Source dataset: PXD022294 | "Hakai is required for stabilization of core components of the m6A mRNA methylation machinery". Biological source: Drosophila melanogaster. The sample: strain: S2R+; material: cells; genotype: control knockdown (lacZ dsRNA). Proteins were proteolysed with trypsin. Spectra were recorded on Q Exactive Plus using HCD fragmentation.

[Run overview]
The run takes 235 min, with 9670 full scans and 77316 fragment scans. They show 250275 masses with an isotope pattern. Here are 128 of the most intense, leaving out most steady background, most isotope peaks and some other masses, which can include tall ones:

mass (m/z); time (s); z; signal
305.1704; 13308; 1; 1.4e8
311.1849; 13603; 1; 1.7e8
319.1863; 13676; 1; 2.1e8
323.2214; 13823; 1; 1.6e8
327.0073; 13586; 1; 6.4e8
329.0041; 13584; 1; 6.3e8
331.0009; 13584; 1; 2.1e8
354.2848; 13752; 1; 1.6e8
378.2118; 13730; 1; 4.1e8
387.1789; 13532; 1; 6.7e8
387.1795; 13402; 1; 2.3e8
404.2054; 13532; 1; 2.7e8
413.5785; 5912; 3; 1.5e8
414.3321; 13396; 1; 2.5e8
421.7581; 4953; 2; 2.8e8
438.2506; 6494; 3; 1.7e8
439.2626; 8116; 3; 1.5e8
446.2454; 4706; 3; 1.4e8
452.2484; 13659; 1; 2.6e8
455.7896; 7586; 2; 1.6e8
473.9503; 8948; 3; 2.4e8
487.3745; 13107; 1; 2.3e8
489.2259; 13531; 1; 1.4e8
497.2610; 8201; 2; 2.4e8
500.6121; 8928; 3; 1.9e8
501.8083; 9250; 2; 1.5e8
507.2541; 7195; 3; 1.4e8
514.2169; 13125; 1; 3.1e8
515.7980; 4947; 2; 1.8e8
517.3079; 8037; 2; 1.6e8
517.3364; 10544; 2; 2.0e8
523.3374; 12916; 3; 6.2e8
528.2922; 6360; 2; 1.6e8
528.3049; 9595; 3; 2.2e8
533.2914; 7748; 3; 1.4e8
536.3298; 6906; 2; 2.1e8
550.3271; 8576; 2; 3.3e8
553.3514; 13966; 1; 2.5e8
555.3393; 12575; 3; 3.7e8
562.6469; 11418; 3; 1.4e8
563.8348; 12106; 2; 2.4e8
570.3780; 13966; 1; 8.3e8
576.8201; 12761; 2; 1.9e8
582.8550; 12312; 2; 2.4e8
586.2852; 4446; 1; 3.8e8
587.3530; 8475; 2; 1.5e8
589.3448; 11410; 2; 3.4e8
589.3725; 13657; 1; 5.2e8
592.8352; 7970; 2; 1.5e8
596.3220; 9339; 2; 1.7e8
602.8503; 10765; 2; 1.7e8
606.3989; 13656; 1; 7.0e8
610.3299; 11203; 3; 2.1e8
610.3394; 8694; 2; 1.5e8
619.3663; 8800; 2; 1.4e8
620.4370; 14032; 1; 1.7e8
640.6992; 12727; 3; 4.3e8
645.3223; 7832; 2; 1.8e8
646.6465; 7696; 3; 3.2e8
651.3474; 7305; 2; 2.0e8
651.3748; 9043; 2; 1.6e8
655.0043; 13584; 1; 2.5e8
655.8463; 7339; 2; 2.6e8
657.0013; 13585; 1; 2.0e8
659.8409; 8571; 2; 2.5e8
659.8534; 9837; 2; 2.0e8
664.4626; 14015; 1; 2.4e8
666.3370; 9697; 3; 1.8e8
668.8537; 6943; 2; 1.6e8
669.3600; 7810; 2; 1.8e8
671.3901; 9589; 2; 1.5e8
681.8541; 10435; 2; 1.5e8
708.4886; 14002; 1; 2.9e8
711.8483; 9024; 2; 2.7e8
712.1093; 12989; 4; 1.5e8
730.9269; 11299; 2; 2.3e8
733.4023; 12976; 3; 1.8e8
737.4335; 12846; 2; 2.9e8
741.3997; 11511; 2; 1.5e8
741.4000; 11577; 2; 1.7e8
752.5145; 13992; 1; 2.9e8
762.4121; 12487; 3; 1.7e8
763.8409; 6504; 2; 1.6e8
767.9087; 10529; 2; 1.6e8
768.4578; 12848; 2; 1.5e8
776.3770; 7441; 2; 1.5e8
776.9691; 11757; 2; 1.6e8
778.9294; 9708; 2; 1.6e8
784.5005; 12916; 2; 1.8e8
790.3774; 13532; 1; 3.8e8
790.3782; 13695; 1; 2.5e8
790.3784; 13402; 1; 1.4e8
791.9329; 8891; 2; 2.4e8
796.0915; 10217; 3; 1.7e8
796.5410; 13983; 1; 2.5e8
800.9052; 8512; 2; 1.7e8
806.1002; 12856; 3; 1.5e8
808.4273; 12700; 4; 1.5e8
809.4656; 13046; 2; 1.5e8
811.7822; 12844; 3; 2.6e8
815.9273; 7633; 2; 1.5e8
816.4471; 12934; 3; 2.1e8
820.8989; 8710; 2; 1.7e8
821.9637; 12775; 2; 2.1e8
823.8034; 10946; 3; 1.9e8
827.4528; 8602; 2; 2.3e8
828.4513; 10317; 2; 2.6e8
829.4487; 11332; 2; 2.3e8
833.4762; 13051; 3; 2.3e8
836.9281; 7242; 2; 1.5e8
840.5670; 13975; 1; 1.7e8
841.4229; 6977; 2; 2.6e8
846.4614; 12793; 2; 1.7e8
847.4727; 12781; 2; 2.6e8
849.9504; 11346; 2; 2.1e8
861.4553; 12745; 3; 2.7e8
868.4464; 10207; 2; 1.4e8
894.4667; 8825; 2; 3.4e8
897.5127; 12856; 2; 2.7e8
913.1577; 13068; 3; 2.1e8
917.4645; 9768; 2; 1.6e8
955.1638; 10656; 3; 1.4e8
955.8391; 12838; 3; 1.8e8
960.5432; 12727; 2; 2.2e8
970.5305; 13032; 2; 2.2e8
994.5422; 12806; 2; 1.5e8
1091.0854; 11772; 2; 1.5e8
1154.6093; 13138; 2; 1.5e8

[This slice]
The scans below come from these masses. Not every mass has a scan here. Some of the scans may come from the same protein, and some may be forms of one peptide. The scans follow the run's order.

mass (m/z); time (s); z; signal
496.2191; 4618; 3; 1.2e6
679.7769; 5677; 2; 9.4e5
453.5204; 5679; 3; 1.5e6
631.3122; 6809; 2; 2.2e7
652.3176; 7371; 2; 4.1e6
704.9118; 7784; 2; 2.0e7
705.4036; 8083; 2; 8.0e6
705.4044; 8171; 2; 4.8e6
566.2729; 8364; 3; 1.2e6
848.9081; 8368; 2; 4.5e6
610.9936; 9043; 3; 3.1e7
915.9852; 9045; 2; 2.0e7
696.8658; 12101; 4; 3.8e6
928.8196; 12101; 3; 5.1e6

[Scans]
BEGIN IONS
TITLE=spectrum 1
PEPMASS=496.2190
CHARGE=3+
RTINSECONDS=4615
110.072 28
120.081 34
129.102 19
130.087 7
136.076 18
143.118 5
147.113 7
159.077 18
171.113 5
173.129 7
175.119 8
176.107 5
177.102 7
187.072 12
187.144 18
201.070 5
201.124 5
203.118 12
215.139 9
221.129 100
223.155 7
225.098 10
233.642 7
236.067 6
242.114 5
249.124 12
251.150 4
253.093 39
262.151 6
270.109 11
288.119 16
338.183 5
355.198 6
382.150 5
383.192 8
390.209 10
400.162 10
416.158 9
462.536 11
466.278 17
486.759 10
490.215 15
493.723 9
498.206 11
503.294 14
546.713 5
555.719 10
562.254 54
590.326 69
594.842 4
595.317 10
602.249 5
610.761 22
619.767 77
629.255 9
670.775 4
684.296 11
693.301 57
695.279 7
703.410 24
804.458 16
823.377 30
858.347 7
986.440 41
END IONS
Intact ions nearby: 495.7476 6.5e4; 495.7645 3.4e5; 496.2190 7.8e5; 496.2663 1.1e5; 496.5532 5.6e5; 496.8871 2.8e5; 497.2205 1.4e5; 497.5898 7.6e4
Assignments:
147.113: y1
466.278: y3
233.642: y3 2+
595.317: y4
823.377: y5
986.440: y6
493.723: y6 2+
562.254: y7 2+
619.767: y8 2+
693.301: y9 2+
462.536: y9 3+
249.124: b2
670.775: b9 2+
129.102: y1-H2O
130.087: y1-NH3
610.761: y8-H2O 2+
684.296: y9-H2O 2+
221.129: a2
490.215: p-H2O 3+
225.098: internal-DH-CO
253.093: internal-DH
400.162: internal-FDH
416.158: internal-DHY
110.072: immonium H
120.081: immonium F
136.076: immonium Y
ID: TFDHYC[Nethylmaleimide]EYRK
Est. probability: 0.99
Lower-ranked matches: none
From: Dynein heavy chain, cytoplasmic (Dhc64C, P37276)

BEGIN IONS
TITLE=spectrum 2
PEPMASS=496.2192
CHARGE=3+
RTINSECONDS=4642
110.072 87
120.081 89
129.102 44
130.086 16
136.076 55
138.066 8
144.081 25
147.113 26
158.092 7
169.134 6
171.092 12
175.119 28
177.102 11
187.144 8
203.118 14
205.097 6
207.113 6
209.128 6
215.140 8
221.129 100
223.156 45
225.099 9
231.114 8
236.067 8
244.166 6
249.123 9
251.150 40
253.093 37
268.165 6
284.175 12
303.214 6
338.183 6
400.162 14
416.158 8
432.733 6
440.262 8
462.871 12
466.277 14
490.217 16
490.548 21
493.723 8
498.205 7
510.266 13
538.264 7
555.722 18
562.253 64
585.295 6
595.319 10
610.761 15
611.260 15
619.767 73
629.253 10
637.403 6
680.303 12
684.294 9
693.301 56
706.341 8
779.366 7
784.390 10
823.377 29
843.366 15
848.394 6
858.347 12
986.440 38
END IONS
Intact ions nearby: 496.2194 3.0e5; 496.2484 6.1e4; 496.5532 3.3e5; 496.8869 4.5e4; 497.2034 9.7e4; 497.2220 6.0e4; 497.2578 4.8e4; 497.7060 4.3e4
Same precursor as scan 1 and at about the same time. Shared peaks include scan 1's y3, y4, y5, y6, y6 2+, y7 2+, y8 2+ and y9 2+.
Assignments:
147.113: y1
303.214: y2
466.277: y3
595.319: y4
823.377: y5
986.440: y6
493.723: y6 2+
562.253: y7 2+
619.767: y8 2+
693.301: y9 2+
249.123: b2
129.102: y1-H2O
130.086: y1-NH3
610.761: y8-H2O 2+
611.260: y8-NH3 2+
684.294: y9-H2O 2+
231.114: b2-H2O
221.129: a2
490.217: p-H2O 3+
490.548: p-NH3 3+
225.099: internal-DH-CO
253.093: internal-DH
400.162: internal-FDH
416.158: internal-DHY
110.072: immonium H
120.081: immonium F
136.076: immonium Y
ID: TFDHYC[Nethylmaleimide]EYRK
Est. probability: 0.99
Lower-ranked matches: none
From: Dynein heavy chain, cytoplasmic (Dhc64C, P37276)

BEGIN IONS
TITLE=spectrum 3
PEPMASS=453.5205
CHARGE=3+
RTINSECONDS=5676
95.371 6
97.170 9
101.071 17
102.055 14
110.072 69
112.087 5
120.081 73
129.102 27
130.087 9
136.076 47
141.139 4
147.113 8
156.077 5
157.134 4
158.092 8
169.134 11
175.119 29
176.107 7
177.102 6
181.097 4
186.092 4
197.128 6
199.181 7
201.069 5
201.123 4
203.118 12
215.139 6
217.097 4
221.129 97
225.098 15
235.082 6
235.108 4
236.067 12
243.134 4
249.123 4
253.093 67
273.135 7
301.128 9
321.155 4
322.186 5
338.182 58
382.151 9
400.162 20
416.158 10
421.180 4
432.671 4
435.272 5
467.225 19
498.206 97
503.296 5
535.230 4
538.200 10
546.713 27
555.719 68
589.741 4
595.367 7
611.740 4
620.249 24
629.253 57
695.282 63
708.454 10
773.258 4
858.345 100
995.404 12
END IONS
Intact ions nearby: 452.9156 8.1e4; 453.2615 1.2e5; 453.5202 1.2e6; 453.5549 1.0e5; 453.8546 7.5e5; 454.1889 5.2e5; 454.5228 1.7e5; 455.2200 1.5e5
Relative to scan 1, this peptide measures about 128.10 Da lighter. Recurring here: that scan's b2. Moved by the same mass, divided by the ion's charge: scan 1's y3 to 338.182 (y2 here), y4 to 467.225 (y3 here), y5 to 695.282 (y4 here), y6 to 858.345 (y5 here), y7 2+ to 498.206 (y6 2+ here).
Assignments:
175.119: y1
338.182: y2
467.225: y3
695.282: y4
858.345: y5
995.404: y6
498.206: y6 2+
555.719: y7 2+
629.253: y8 2+
249.123: b2
158.092: y1-NH3
321.155: y2-NH3
546.713: y7-H2O 2+
620.249: y8-H2O 2+
221.129: a2
225.098: internal-DH-CO
253.093: internal-DH
273.135: internal-HY-CO
301.128: internal-HY
400.162: internal-FDH
416.158: internal-DHY
102.055: immonium E
110.072: immonium H
112.087: immonium R-NH3
120.081: immonium F
136.076: immonium Y
ID: TFDHYC[Nethylmaleimide]EYR
Est. probability: 0.99
Lower-ranked matches: none
From: Dynein heavy chain, cytoplasmic (Dhc64C, P37276)

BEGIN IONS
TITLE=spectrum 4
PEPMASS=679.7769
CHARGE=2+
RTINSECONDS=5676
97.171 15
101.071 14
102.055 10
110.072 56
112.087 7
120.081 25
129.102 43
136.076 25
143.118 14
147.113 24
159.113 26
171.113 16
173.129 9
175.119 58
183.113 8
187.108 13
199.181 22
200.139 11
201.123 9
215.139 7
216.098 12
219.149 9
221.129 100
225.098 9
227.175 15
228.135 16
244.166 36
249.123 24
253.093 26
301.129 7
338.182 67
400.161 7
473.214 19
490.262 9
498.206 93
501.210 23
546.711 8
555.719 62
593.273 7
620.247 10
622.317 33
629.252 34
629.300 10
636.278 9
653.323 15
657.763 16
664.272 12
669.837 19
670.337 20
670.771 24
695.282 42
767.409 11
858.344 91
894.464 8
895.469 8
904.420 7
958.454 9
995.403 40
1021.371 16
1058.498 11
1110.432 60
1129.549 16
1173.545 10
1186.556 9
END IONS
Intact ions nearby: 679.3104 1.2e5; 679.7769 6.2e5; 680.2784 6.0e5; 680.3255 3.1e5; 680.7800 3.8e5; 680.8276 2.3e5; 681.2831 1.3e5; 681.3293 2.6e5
The same neutral mass as scan 3, in a different charge state and at about the same time. Recurring here: that scan's y1, y2, y4, y5, y6, y6 2+, y7 2+ and y8 2+.
Assignments:
175.119: y1
338.182: y2
695.282: y4
858.344: y5
995.403: y6
498.206: y6 2+
1110.432: y7
555.719: y7 2+
629.252: y8 2+
249.123: b2
501.210: b4
664.272: b5
1021.371: b7
546.711: y7-H2O 2+
620.247: y8-H2O 2+
221.129: a2
473.214: a4
636.278: a5
670.771: p-H2O 2+
225.098: internal-DH-CO
253.093: internal-DH
301.129: internal-HY
400.161: internal-FDH
102.055: immonium E
110.072: immonium H
112.087: immonium R-NH3
120.081: immonium F
136.076: immonium Y
ID: TFDHYC[Nethylmaleimide]EYR
Est. probability: 0.99
Lower-ranked matches: none
From: Dynein heavy chain, cytoplasmic (Dhc64C, P37276)

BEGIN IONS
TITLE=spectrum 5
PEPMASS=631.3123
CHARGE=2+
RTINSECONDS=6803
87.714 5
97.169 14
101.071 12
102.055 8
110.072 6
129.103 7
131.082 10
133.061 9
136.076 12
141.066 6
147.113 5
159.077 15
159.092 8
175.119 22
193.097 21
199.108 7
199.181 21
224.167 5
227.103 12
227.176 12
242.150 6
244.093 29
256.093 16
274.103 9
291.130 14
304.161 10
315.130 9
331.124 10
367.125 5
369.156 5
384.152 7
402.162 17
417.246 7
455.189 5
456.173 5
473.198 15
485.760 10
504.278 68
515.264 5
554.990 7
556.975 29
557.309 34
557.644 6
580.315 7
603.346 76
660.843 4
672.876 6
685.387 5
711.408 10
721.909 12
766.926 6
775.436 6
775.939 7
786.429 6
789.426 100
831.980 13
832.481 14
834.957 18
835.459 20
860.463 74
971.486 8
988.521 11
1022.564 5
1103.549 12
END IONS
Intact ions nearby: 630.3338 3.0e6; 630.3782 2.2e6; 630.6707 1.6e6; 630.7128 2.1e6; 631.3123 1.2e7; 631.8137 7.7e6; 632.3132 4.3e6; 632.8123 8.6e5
Assignments:
175.119: y1
304.161: y2
417.246: y3
504.278: y4
603.346: y5
789.426: y6
860.463: y7
988.521: y8
1103.549: y9
159.077: b2
274.103: b3
402.162: b4
473.198: b5
971.486: y8-NH3
485.760: y8-H2O 2+
141.066: b2-H2O
256.093: b3-H2O
384.152: b4-H2O
455.189: b5-H2O
456.173: b5-NH3
131.082: a2
244.093: internal-DQ
315.130: internal-DQA
331.124: internal-SDQ
101.071: immonium Q
102.055: immonium E
159.092: immonium W
ID: ASDQAWVSLER
Est. probability: 0.99
Lower-ranked matches: none
From: Dynein heavy chain, cytoplasmic (Dhc64C, P37276)

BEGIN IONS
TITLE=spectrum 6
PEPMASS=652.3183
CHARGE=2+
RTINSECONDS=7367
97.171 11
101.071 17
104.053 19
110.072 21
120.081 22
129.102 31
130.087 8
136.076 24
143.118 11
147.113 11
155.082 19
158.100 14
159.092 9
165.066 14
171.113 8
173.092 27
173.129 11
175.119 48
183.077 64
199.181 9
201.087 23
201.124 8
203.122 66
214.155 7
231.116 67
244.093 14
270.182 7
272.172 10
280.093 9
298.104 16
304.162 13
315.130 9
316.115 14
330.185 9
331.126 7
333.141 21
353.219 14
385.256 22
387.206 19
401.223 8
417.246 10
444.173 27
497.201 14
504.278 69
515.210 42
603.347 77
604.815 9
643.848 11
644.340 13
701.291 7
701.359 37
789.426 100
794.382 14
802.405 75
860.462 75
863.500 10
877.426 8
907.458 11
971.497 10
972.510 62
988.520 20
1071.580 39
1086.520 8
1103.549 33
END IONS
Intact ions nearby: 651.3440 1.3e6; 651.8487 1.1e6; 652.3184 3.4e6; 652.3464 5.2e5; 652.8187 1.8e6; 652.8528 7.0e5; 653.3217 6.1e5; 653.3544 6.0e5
Relative to scan 5, the neutral mass is about 42.01 Da heavier. The peaks in common include scan 5's y2, y3, y4, y5, y6, y7, y8 and y9. Moved by the same mass: that scan's b2 to 201.087, b3 to 316.115, b4 to 444.173, b5 to 515.210.
Assignments:
175.119: y1
304.162: y2
417.246: y3
504.278: y4
603.347: y5
789.426: y6
860.462: y7
988.520: y8
1103.549: y9
201.087: b2
316.115: b3
444.173: b4
515.210: b5
701.291: b6
971.497: y8-NH3
1086.520: y9-NH3
183.077: b2-H2O
298.104: b3-H2O
497.201: b5-H2O
173.092: a2
173.129: internal-SL-CO
201.124: internal-SL
244.093: internal-DQ
315.130: internal-DQA
331.126: internal-SDQ
101.071: immonium Q
159.092: immonium W
ID: [Acetyl]-ASDQAWVSLER
Est. probability: 0.90
Lower-ranked matches: none
From: Dynein heavy chain, cytoplasmic (Dhc64C, P37276)

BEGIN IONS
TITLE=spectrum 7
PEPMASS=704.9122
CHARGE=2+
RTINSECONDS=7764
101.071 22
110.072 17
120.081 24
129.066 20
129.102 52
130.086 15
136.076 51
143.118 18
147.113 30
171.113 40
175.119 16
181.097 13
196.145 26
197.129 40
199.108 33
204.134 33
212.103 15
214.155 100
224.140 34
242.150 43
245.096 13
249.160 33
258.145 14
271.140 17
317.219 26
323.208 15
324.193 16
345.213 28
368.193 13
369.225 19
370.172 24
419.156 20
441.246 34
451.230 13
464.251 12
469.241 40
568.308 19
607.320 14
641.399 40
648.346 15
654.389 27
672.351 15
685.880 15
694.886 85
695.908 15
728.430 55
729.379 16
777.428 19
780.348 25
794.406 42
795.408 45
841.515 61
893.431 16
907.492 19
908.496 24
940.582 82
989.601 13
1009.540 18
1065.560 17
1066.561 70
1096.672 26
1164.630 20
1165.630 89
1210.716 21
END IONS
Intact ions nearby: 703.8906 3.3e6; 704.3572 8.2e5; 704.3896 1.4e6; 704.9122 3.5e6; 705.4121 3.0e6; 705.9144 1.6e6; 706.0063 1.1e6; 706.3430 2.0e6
Assignments:
147.113: y1
204.134: y2
317.219: y3
641.399: y6
728.430: y7
841.515: y8
940.582: y9
1096.672: y11
1210.716: y12
654.389: y13 2+
199.108: b2
370.172: b4
469.241: b5
568.308: b6
129.102: y1-H2O
130.086: y1-NH3
181.097: b2-H2O
451.230: b5-H2O
171.113: a2
441.246: a5
695.908: p-H2O 2+
271.140: internal-NGV
368.193: internal-PNGV
101.071: immonium Q
ID: TPNGVVLSPVQIGK
Est. probability: 0.99
Lower-ranked matches: none
From: Dynein heavy chain, cytoplasmic (Dhc64C, P37276)

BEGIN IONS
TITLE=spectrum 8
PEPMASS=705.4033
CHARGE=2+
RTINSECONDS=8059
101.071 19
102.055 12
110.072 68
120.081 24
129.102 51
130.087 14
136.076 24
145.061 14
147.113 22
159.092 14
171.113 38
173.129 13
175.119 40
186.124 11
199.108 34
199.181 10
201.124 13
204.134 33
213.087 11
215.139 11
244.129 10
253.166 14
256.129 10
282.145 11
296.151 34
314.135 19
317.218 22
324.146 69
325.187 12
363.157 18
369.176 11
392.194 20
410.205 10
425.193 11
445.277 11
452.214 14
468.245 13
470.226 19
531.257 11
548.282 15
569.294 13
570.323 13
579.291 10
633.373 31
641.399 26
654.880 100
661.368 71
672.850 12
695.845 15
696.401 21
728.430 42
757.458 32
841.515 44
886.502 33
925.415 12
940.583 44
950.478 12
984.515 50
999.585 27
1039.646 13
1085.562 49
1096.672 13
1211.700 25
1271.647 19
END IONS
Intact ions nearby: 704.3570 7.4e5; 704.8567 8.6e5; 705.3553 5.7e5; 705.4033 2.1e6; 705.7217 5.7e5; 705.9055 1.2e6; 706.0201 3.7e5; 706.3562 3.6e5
Relative to scan 7, the neutral mass is about 0.98 Da heavier. Shared peaks include scan 7's y1, y2, y3, y6, y7, y8, y9 and y11. Moved by the same mass, divided by the ion's charge: scan 7's b5 to 470.226, b6 to 569.294, y12 to 1211.700, y13 2+ to 654.880.
Assignments:
147.113: y1
204.134: y2
317.218: y3
445.277: y4
641.399: y6
728.430: y7
841.515: y8
940.583: y9
1039.646: y10
1096.672: y11
1211.700: y12
654.880: y13 2+
199.108: b2
314.135: b3
470.226: b5
569.294: b6
129.102: y1-H2O
130.087: y1-NH3
186.124: y2-H2O
452.214: b5-H2O
171.113: a2
696.401: p-H2O 2+
325.187: internal-PVQ
369.176: internal-PN[Deamidated]GV
468.245: internal-PN[Deamidated]GVV
101.071: immonium Q
ID: TPN[Deamidated]GVVLSPVQIGK
Est. probability: 0.99
Lower-ranked matches: none
From: Dynein heavy chain, cytoplasmic (Dhc64C, P37276)

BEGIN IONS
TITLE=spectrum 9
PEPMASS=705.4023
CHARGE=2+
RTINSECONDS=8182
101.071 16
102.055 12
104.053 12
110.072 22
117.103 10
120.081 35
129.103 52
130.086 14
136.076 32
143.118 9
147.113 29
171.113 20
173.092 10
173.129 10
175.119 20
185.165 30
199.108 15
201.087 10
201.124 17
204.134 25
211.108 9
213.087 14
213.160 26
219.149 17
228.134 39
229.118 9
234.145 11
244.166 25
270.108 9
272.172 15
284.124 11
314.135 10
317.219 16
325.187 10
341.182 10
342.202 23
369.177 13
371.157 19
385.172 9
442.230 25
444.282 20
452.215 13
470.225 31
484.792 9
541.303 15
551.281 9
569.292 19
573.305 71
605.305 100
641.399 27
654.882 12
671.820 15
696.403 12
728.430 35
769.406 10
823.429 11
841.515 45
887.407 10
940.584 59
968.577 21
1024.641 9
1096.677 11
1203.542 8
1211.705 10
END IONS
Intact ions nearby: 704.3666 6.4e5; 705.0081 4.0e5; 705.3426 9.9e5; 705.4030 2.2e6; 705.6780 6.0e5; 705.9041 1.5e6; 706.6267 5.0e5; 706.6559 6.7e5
Same precursor as scan 8, but 2 min later. Shared peaks include scan 8's y3, y6, y7, y8, y9, y11, y12 and y13 2+.
Assignments:
147.113: y1
204.134: y2
317.219: y3
641.399: y6
728.430: y7
841.515: y8
940.584: y9
1096.677: y11
1211.705: y12
654.882: y13 2+
199.108: b2
314.135: b3
371.157: b4
470.225: b5
569.292: b6
769.406: b8
129.103: y1-H2O
130.086: y1-NH3
452.215: b5-H2O
551.281: b6-H2O
171.113: a2
442.230: a5
541.303: a6
696.403: p-H2O 2+
270.108: internal-PN[Deamidated]G
325.187: internal-PVQ
369.177: internal-PN[Deamidated]GV
101.071: immonium Q
ID: TPN[Deamidated]GVVLSPVQIGK
Est. probability: 0.99
Lower-ranked matches: none
From: Dynein heavy chain, cytoplasmic (Dhc64C, P37276)

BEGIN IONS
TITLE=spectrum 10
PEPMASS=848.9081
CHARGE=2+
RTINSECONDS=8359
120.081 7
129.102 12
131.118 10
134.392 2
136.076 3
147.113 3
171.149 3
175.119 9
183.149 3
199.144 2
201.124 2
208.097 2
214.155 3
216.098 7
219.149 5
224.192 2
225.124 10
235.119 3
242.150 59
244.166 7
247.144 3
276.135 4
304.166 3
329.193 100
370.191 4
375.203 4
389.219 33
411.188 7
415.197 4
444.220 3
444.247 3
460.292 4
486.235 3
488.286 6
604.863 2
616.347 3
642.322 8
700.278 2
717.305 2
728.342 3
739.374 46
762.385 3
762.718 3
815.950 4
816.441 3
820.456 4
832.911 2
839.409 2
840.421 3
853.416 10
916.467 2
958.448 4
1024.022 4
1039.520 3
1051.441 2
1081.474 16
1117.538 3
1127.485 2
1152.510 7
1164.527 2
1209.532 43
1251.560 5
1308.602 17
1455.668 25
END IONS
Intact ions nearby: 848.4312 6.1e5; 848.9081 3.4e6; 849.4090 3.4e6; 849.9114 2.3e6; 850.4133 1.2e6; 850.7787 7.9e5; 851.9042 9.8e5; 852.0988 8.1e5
Assignments:
175.119: y1
329.193: y3
444.220: y4
642.322: y6
739.374: y7
370.191: y7 2+
853.416: y8
1081.474: y9
1152.510: y10
1209.532: y11
1308.602: y12
1455.668: y13
728.342: y13 2+
242.150: b2
389.219: b3
488.286: b4
616.347: b6
958.448: b8
225.124: b2-NH3
214.155: a2
460.292: a4
219.149: internal-FV-CO
247.144: internal-FV
276.135: internal-QF
304.166: internal-FVG
375.203: internal-QFV
411.188: internal-PPTD
120.081: immonium F
ID: IQFVGAC[Nethylmaleimide]NPPTDPGR
Est. probability: 0.99
Lower-ranked matches: none
From: Dynein heavy chain, cytoplasmic (Dhc64C, P37276)

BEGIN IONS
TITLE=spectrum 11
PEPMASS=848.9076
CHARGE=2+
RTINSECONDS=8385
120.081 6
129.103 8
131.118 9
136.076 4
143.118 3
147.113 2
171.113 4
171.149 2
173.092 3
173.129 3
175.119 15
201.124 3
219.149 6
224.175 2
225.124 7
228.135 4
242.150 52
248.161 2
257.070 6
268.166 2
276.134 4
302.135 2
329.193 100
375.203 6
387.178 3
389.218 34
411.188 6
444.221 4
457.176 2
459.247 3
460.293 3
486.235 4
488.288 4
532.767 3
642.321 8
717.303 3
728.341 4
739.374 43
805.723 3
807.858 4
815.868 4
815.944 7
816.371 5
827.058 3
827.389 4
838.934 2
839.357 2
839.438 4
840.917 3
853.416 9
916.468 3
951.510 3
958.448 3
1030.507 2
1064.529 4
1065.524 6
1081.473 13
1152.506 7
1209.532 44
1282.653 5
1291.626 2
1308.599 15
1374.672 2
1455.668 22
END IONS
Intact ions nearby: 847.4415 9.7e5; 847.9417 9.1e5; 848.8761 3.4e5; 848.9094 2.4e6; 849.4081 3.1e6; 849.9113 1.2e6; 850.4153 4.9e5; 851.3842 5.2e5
Same precursor as scan 10 and at about the same time. Shared peaks include that scan's y7, y8, y9, y10, y11, y12, y13 and y13 2+.
Assignments:
175.119: y1
329.193: y3
444.221: y4
642.321: y6
739.374: y7
853.416: y8
1081.473: y9
1152.506: y10
1209.532: y11
1308.599: y12
1455.668: y13
728.341: y13 2+
242.150: b2
389.218: b3
488.288: b4
958.448: b8
225.124: b2-NH3
460.293: a4
228.135: internal-VGA
276.134: internal-QF
375.203: internal-QFV
411.188: internal-PPTD
120.081: immonium F
ID: IQFVGAC[Nethylmaleimide]NPPTDPGR
Est. probability: 0.99
Lower-ranked matches: none
From: Dynein heavy chain, cytoplasmic (Dhc64C, P37276)

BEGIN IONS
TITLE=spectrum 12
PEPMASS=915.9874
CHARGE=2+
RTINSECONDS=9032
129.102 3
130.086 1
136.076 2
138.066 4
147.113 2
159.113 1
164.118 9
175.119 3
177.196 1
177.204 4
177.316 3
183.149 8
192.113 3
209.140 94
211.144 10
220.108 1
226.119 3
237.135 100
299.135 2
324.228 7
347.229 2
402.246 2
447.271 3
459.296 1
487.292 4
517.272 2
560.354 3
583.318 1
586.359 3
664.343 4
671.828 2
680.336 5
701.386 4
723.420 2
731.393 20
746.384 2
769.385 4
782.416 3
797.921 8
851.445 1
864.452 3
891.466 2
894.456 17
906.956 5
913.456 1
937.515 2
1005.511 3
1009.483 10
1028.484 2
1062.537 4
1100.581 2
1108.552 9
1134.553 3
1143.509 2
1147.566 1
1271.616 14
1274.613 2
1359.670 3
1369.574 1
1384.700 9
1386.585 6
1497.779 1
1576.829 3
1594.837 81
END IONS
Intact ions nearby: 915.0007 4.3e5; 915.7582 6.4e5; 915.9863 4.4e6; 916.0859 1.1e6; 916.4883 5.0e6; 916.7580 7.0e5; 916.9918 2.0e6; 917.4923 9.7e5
Assignments:
147.113: y1
347.229: y3
731.393: y7
894.456: y8
1009.483: y9
1108.552: y10
1271.616: y11
1384.700: y12
1497.779: y13
1594.837: y14
797.921: y14 2+
237.135: b2
447.271: b4
560.354: b5
723.420: b6
937.515: b8
1100.581: b9
129.102: y1-H2O
130.086: y1-NH3
1576.829: y14-H2O
209.140: a2
183.149: internal-PI-CO
211.144: internal-PI
324.228: internal-PII
487.292: internal-PIIY
586.359: internal-PIIYV
701.386: internal-PIIYVD
136.076: immonium Y
ID: HVPIIYVDYPGETSLK
Est. probability: 0.99
Lower-ranked matches: none
From: Dynein heavy chain, cytoplasmic (Dhc64C, P37276)

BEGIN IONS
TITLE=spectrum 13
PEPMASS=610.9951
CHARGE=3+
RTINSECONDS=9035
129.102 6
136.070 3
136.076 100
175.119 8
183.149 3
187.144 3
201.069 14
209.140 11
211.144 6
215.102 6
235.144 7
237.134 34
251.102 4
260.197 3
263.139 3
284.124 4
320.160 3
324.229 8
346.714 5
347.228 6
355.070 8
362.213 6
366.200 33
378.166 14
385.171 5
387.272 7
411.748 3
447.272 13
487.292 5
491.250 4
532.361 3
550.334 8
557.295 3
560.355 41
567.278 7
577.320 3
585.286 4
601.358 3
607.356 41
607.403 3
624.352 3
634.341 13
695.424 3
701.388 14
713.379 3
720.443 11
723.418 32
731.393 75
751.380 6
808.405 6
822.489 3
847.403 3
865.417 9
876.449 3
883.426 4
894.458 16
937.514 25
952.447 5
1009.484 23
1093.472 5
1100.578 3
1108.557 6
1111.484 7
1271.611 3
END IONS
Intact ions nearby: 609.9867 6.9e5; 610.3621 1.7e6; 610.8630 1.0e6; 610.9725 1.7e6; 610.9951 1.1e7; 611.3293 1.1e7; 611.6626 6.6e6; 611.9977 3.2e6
Same neutral mass as scan 12, at another charge and at about the same time. The peaks in common include scan 12's b8, b9, y3, y7, y8, y9, y10 and y11.
Assignments:
260.197: y2
347.228: y3
577.320: y5
634.341: y6
731.393: y7
366.200: y7 2+
894.458: y8
1009.484: y9
1108.557: y10
1271.611: y11
237.134: b2
447.272: b4
560.355: b5
723.418: b6
362.213: b6 2+
822.489: b7
411.748: b7 2+
937.514: b8
1100.578: b9
129.102: y1-H2O
713.379: y7-H2O
876.449: y8-H2O
209.140: a2
532.361: a5
695.424: a6
183.149: internal-PI-CO
211.144: internal-PI
215.102: internal-VD
235.144: internal-YV-CO
263.139: internal-YV
284.124: internal-PGE
324.229: internal-PII
378.166: internal-YVD
385.171: internal-PGET
487.292: internal-PIIY
491.250: internal-IYVD
585.286: internal-PGETSL
701.388: internal-PIIYVD
136.076: immonium Y
ID: HVPIIYVDYPGETSLK
Est. probability: 0.99
Lower-ranked matches: none
From: Dynein heavy chain, cytoplasmic (Dhc64C, P37276)

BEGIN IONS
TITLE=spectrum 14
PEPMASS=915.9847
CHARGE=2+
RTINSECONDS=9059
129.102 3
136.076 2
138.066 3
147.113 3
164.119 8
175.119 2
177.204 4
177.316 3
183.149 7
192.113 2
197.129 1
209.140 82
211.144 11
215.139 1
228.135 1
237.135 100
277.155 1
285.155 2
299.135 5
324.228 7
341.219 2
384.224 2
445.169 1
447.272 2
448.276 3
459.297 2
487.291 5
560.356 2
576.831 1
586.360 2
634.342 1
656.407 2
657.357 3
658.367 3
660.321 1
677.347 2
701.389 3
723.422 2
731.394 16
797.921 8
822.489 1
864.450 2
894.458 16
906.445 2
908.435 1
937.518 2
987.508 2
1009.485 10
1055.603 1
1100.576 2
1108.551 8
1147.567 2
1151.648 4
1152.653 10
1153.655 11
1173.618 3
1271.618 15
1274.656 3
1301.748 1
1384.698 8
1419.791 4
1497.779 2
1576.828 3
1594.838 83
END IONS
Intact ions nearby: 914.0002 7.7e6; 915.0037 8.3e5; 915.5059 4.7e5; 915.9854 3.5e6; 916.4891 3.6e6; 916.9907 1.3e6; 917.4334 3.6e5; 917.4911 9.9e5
Same precursor as scan 12 and at about the same time. Recurring here: that scan's y8, y9, y10, y11, y12, y13, y14 and y14 2+.
Assignments:
147.113: y1
448.276: y4
634.342: y6
731.394: y7
894.458: y8
1009.485: y9
1108.551: y10
1271.618: y11
1384.698: y12
1497.779: y13
1594.838: y14
797.921: y14 2+
237.135: b2
447.272: b4
560.356: b5
723.422: b6
822.489: b7
937.518: b8
1100.576: b9
129.102: y1-H2O
1576.828: y14-H2O
209.140: a2
183.149: internal-PI-CO
197.129: internal-VP
211.144: internal-PI
277.155: internal-IY
324.228: internal-PII
487.291: internal-PIIY
586.360: internal-PIIYV
701.389: internal-PIIYVD
136.076: immonium Y
ID: HVPIIYVDYPGETSLK
Est. probability: 0.99
Lower-ranked matches: none
From: Dynein heavy chain, cytoplasmic (Dhc64C, P37276)

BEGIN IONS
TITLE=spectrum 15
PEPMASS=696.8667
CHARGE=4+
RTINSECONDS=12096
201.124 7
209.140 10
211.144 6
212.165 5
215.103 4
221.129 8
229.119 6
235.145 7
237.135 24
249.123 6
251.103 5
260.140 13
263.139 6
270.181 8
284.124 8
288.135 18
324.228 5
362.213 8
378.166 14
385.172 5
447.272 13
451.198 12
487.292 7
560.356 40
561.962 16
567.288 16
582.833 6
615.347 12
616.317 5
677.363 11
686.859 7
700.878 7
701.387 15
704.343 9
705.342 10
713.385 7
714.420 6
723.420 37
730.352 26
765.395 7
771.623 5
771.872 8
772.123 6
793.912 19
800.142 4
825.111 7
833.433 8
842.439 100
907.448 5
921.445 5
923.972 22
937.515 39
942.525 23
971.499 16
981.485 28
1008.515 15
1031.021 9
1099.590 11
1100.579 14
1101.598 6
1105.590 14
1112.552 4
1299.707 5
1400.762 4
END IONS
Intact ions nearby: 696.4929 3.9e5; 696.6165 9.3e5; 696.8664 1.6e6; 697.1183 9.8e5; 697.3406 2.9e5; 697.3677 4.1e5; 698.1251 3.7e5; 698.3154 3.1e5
Assignments:
567.288: y5
730.352: y6
971.499: y8
1099.590: y9
1299.707: y11
1400.762: y12
700.878: y12 2+
765.395: y13 2+
793.912: y14 2+
842.439: y15 2+
561.962: y15 3+
923.972: y16 2+
616.317: y16 3+
981.485: y17 2+
1031.021: y18 2+
1112.552: y19 2+
237.135: b2
447.272: b4
560.356: b5
723.420: b6
362.213: b6 2+
937.515: b8
1100.579: b9
833.433: y15-H2O 2+
209.140: a2
201.124: internal-SL
211.144: internal-PI
215.103: internal-VD
221.129: internal-TF-CO
235.145: internal-YV-CO
249.123: internal-TF
263.139: internal-YV
284.124: internal-PGE
324.228: internal-PII
378.166: internal-YVD
385.172: internal-PGET
487.292: internal-PIIY
701.387: internal-PIIYVD
ID: HVPIIYVDYPGETSLKQIYGTFSR via the M+1 peak
Est. probability: 0.99
Lower-ranked matches: none
From: Dynein heavy chain, cytoplasmic (Dhc64C, P37276)

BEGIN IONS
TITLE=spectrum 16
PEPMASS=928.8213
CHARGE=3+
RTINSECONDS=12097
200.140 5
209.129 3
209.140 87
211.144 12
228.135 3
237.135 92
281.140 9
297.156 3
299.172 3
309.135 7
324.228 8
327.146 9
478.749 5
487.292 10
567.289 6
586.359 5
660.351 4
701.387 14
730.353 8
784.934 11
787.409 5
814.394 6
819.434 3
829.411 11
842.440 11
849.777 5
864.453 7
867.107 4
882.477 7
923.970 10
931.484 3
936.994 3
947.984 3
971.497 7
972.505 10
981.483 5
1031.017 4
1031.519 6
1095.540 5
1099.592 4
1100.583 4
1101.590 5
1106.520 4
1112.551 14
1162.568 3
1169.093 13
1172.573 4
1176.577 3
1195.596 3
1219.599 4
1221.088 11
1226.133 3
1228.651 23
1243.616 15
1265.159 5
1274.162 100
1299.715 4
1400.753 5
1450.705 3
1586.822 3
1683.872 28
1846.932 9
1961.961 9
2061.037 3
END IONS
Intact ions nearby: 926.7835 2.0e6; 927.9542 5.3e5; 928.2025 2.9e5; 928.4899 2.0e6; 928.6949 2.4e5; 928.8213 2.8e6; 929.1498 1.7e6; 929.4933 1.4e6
Assignments:
567.289: y5
730.353: y6
971.497: y8
1099.592: y9
1299.715: y11
1400.753: y12
1586.822: y14
1683.872: y15
842.440: y15 2+
1846.932: y16
923.970: y16 2+
1961.961: y17
981.483: y17 2+
2061.037: y18
1031.017: y18 2+
1112.551: y19 2+
1169.093: y20 2+
1274.162: y22 2+
849.777: y22 3+
237.135: b2
1100.583: b9
1265.159: y22-H2O 2+
209.140: a2
211.144: internal-PI
324.228: internal-PII
487.292: internal-PIIY
586.359: internal-PIIYV
701.387: internal-PIIYVD
972.505: y8 isotope
1031.519: y18 2+ isotope
1101.590: b9 isotope
ID: HVPIIYVDYPGETSLKQIYGTFSR via the M+1 peak
Est. probability: 0.98
Lower-ranked matches: none
From: Dynein heavy chain, cytoplasmic (Dhc64C, P37276)

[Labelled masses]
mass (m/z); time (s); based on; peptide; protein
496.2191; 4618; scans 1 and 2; TFDHYC[Nethylmaleimide]EYRK; Dhc64C
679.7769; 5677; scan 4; TFDHYC[Nethylmaleimide]EYR; Dhc64C
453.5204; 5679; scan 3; TFDHYC[Nethylmaleimide]EYR; Dhc64C
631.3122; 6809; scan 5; ASDQAWVSLER; Dhc64C
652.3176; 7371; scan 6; [Acetyl]-ASDQAWVSLER; Dhc64C
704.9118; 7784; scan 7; TPNGVVLSPVQIGK; Dhc64C
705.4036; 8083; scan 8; TPN[Deamidated]GVVLSPVQIGK; Dhc64C
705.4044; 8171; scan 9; TPN[Deamidated]GVVLSPVQIGK; Dhc64C
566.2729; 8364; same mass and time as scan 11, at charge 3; IQFVGAC[Nethylmaleimide]NPPTDPGR; Dhc64C
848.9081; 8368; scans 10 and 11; IQFVGAC[Nethylmaleimide]NPPTDPGR; Dhc64C
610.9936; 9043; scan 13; HVPIIYVDYPGETSLK; Dhc64C
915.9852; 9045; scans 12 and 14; HVPIIYVDYPGETSLK; Dhc64C
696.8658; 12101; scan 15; HVPIIYVDYPGETSLKQIYGTFSR via the M+1 peak; Dhc64C
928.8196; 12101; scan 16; HVPIIYVDYPGETSLKQIYGTFSR via the M+1 peak; Dhc64C

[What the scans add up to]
- Scans 1, 2, 3, 4, 5, 6, 7, 8, 9, 10, 11, 12, 13, 14, 15 and 16: 7 peptides of Dynein heavy chain, cytoplasmic (Dhc64C, P37276). These scans cover residues 2619-2642, 2680-2705 and 2715-2738 of its 4639 residues.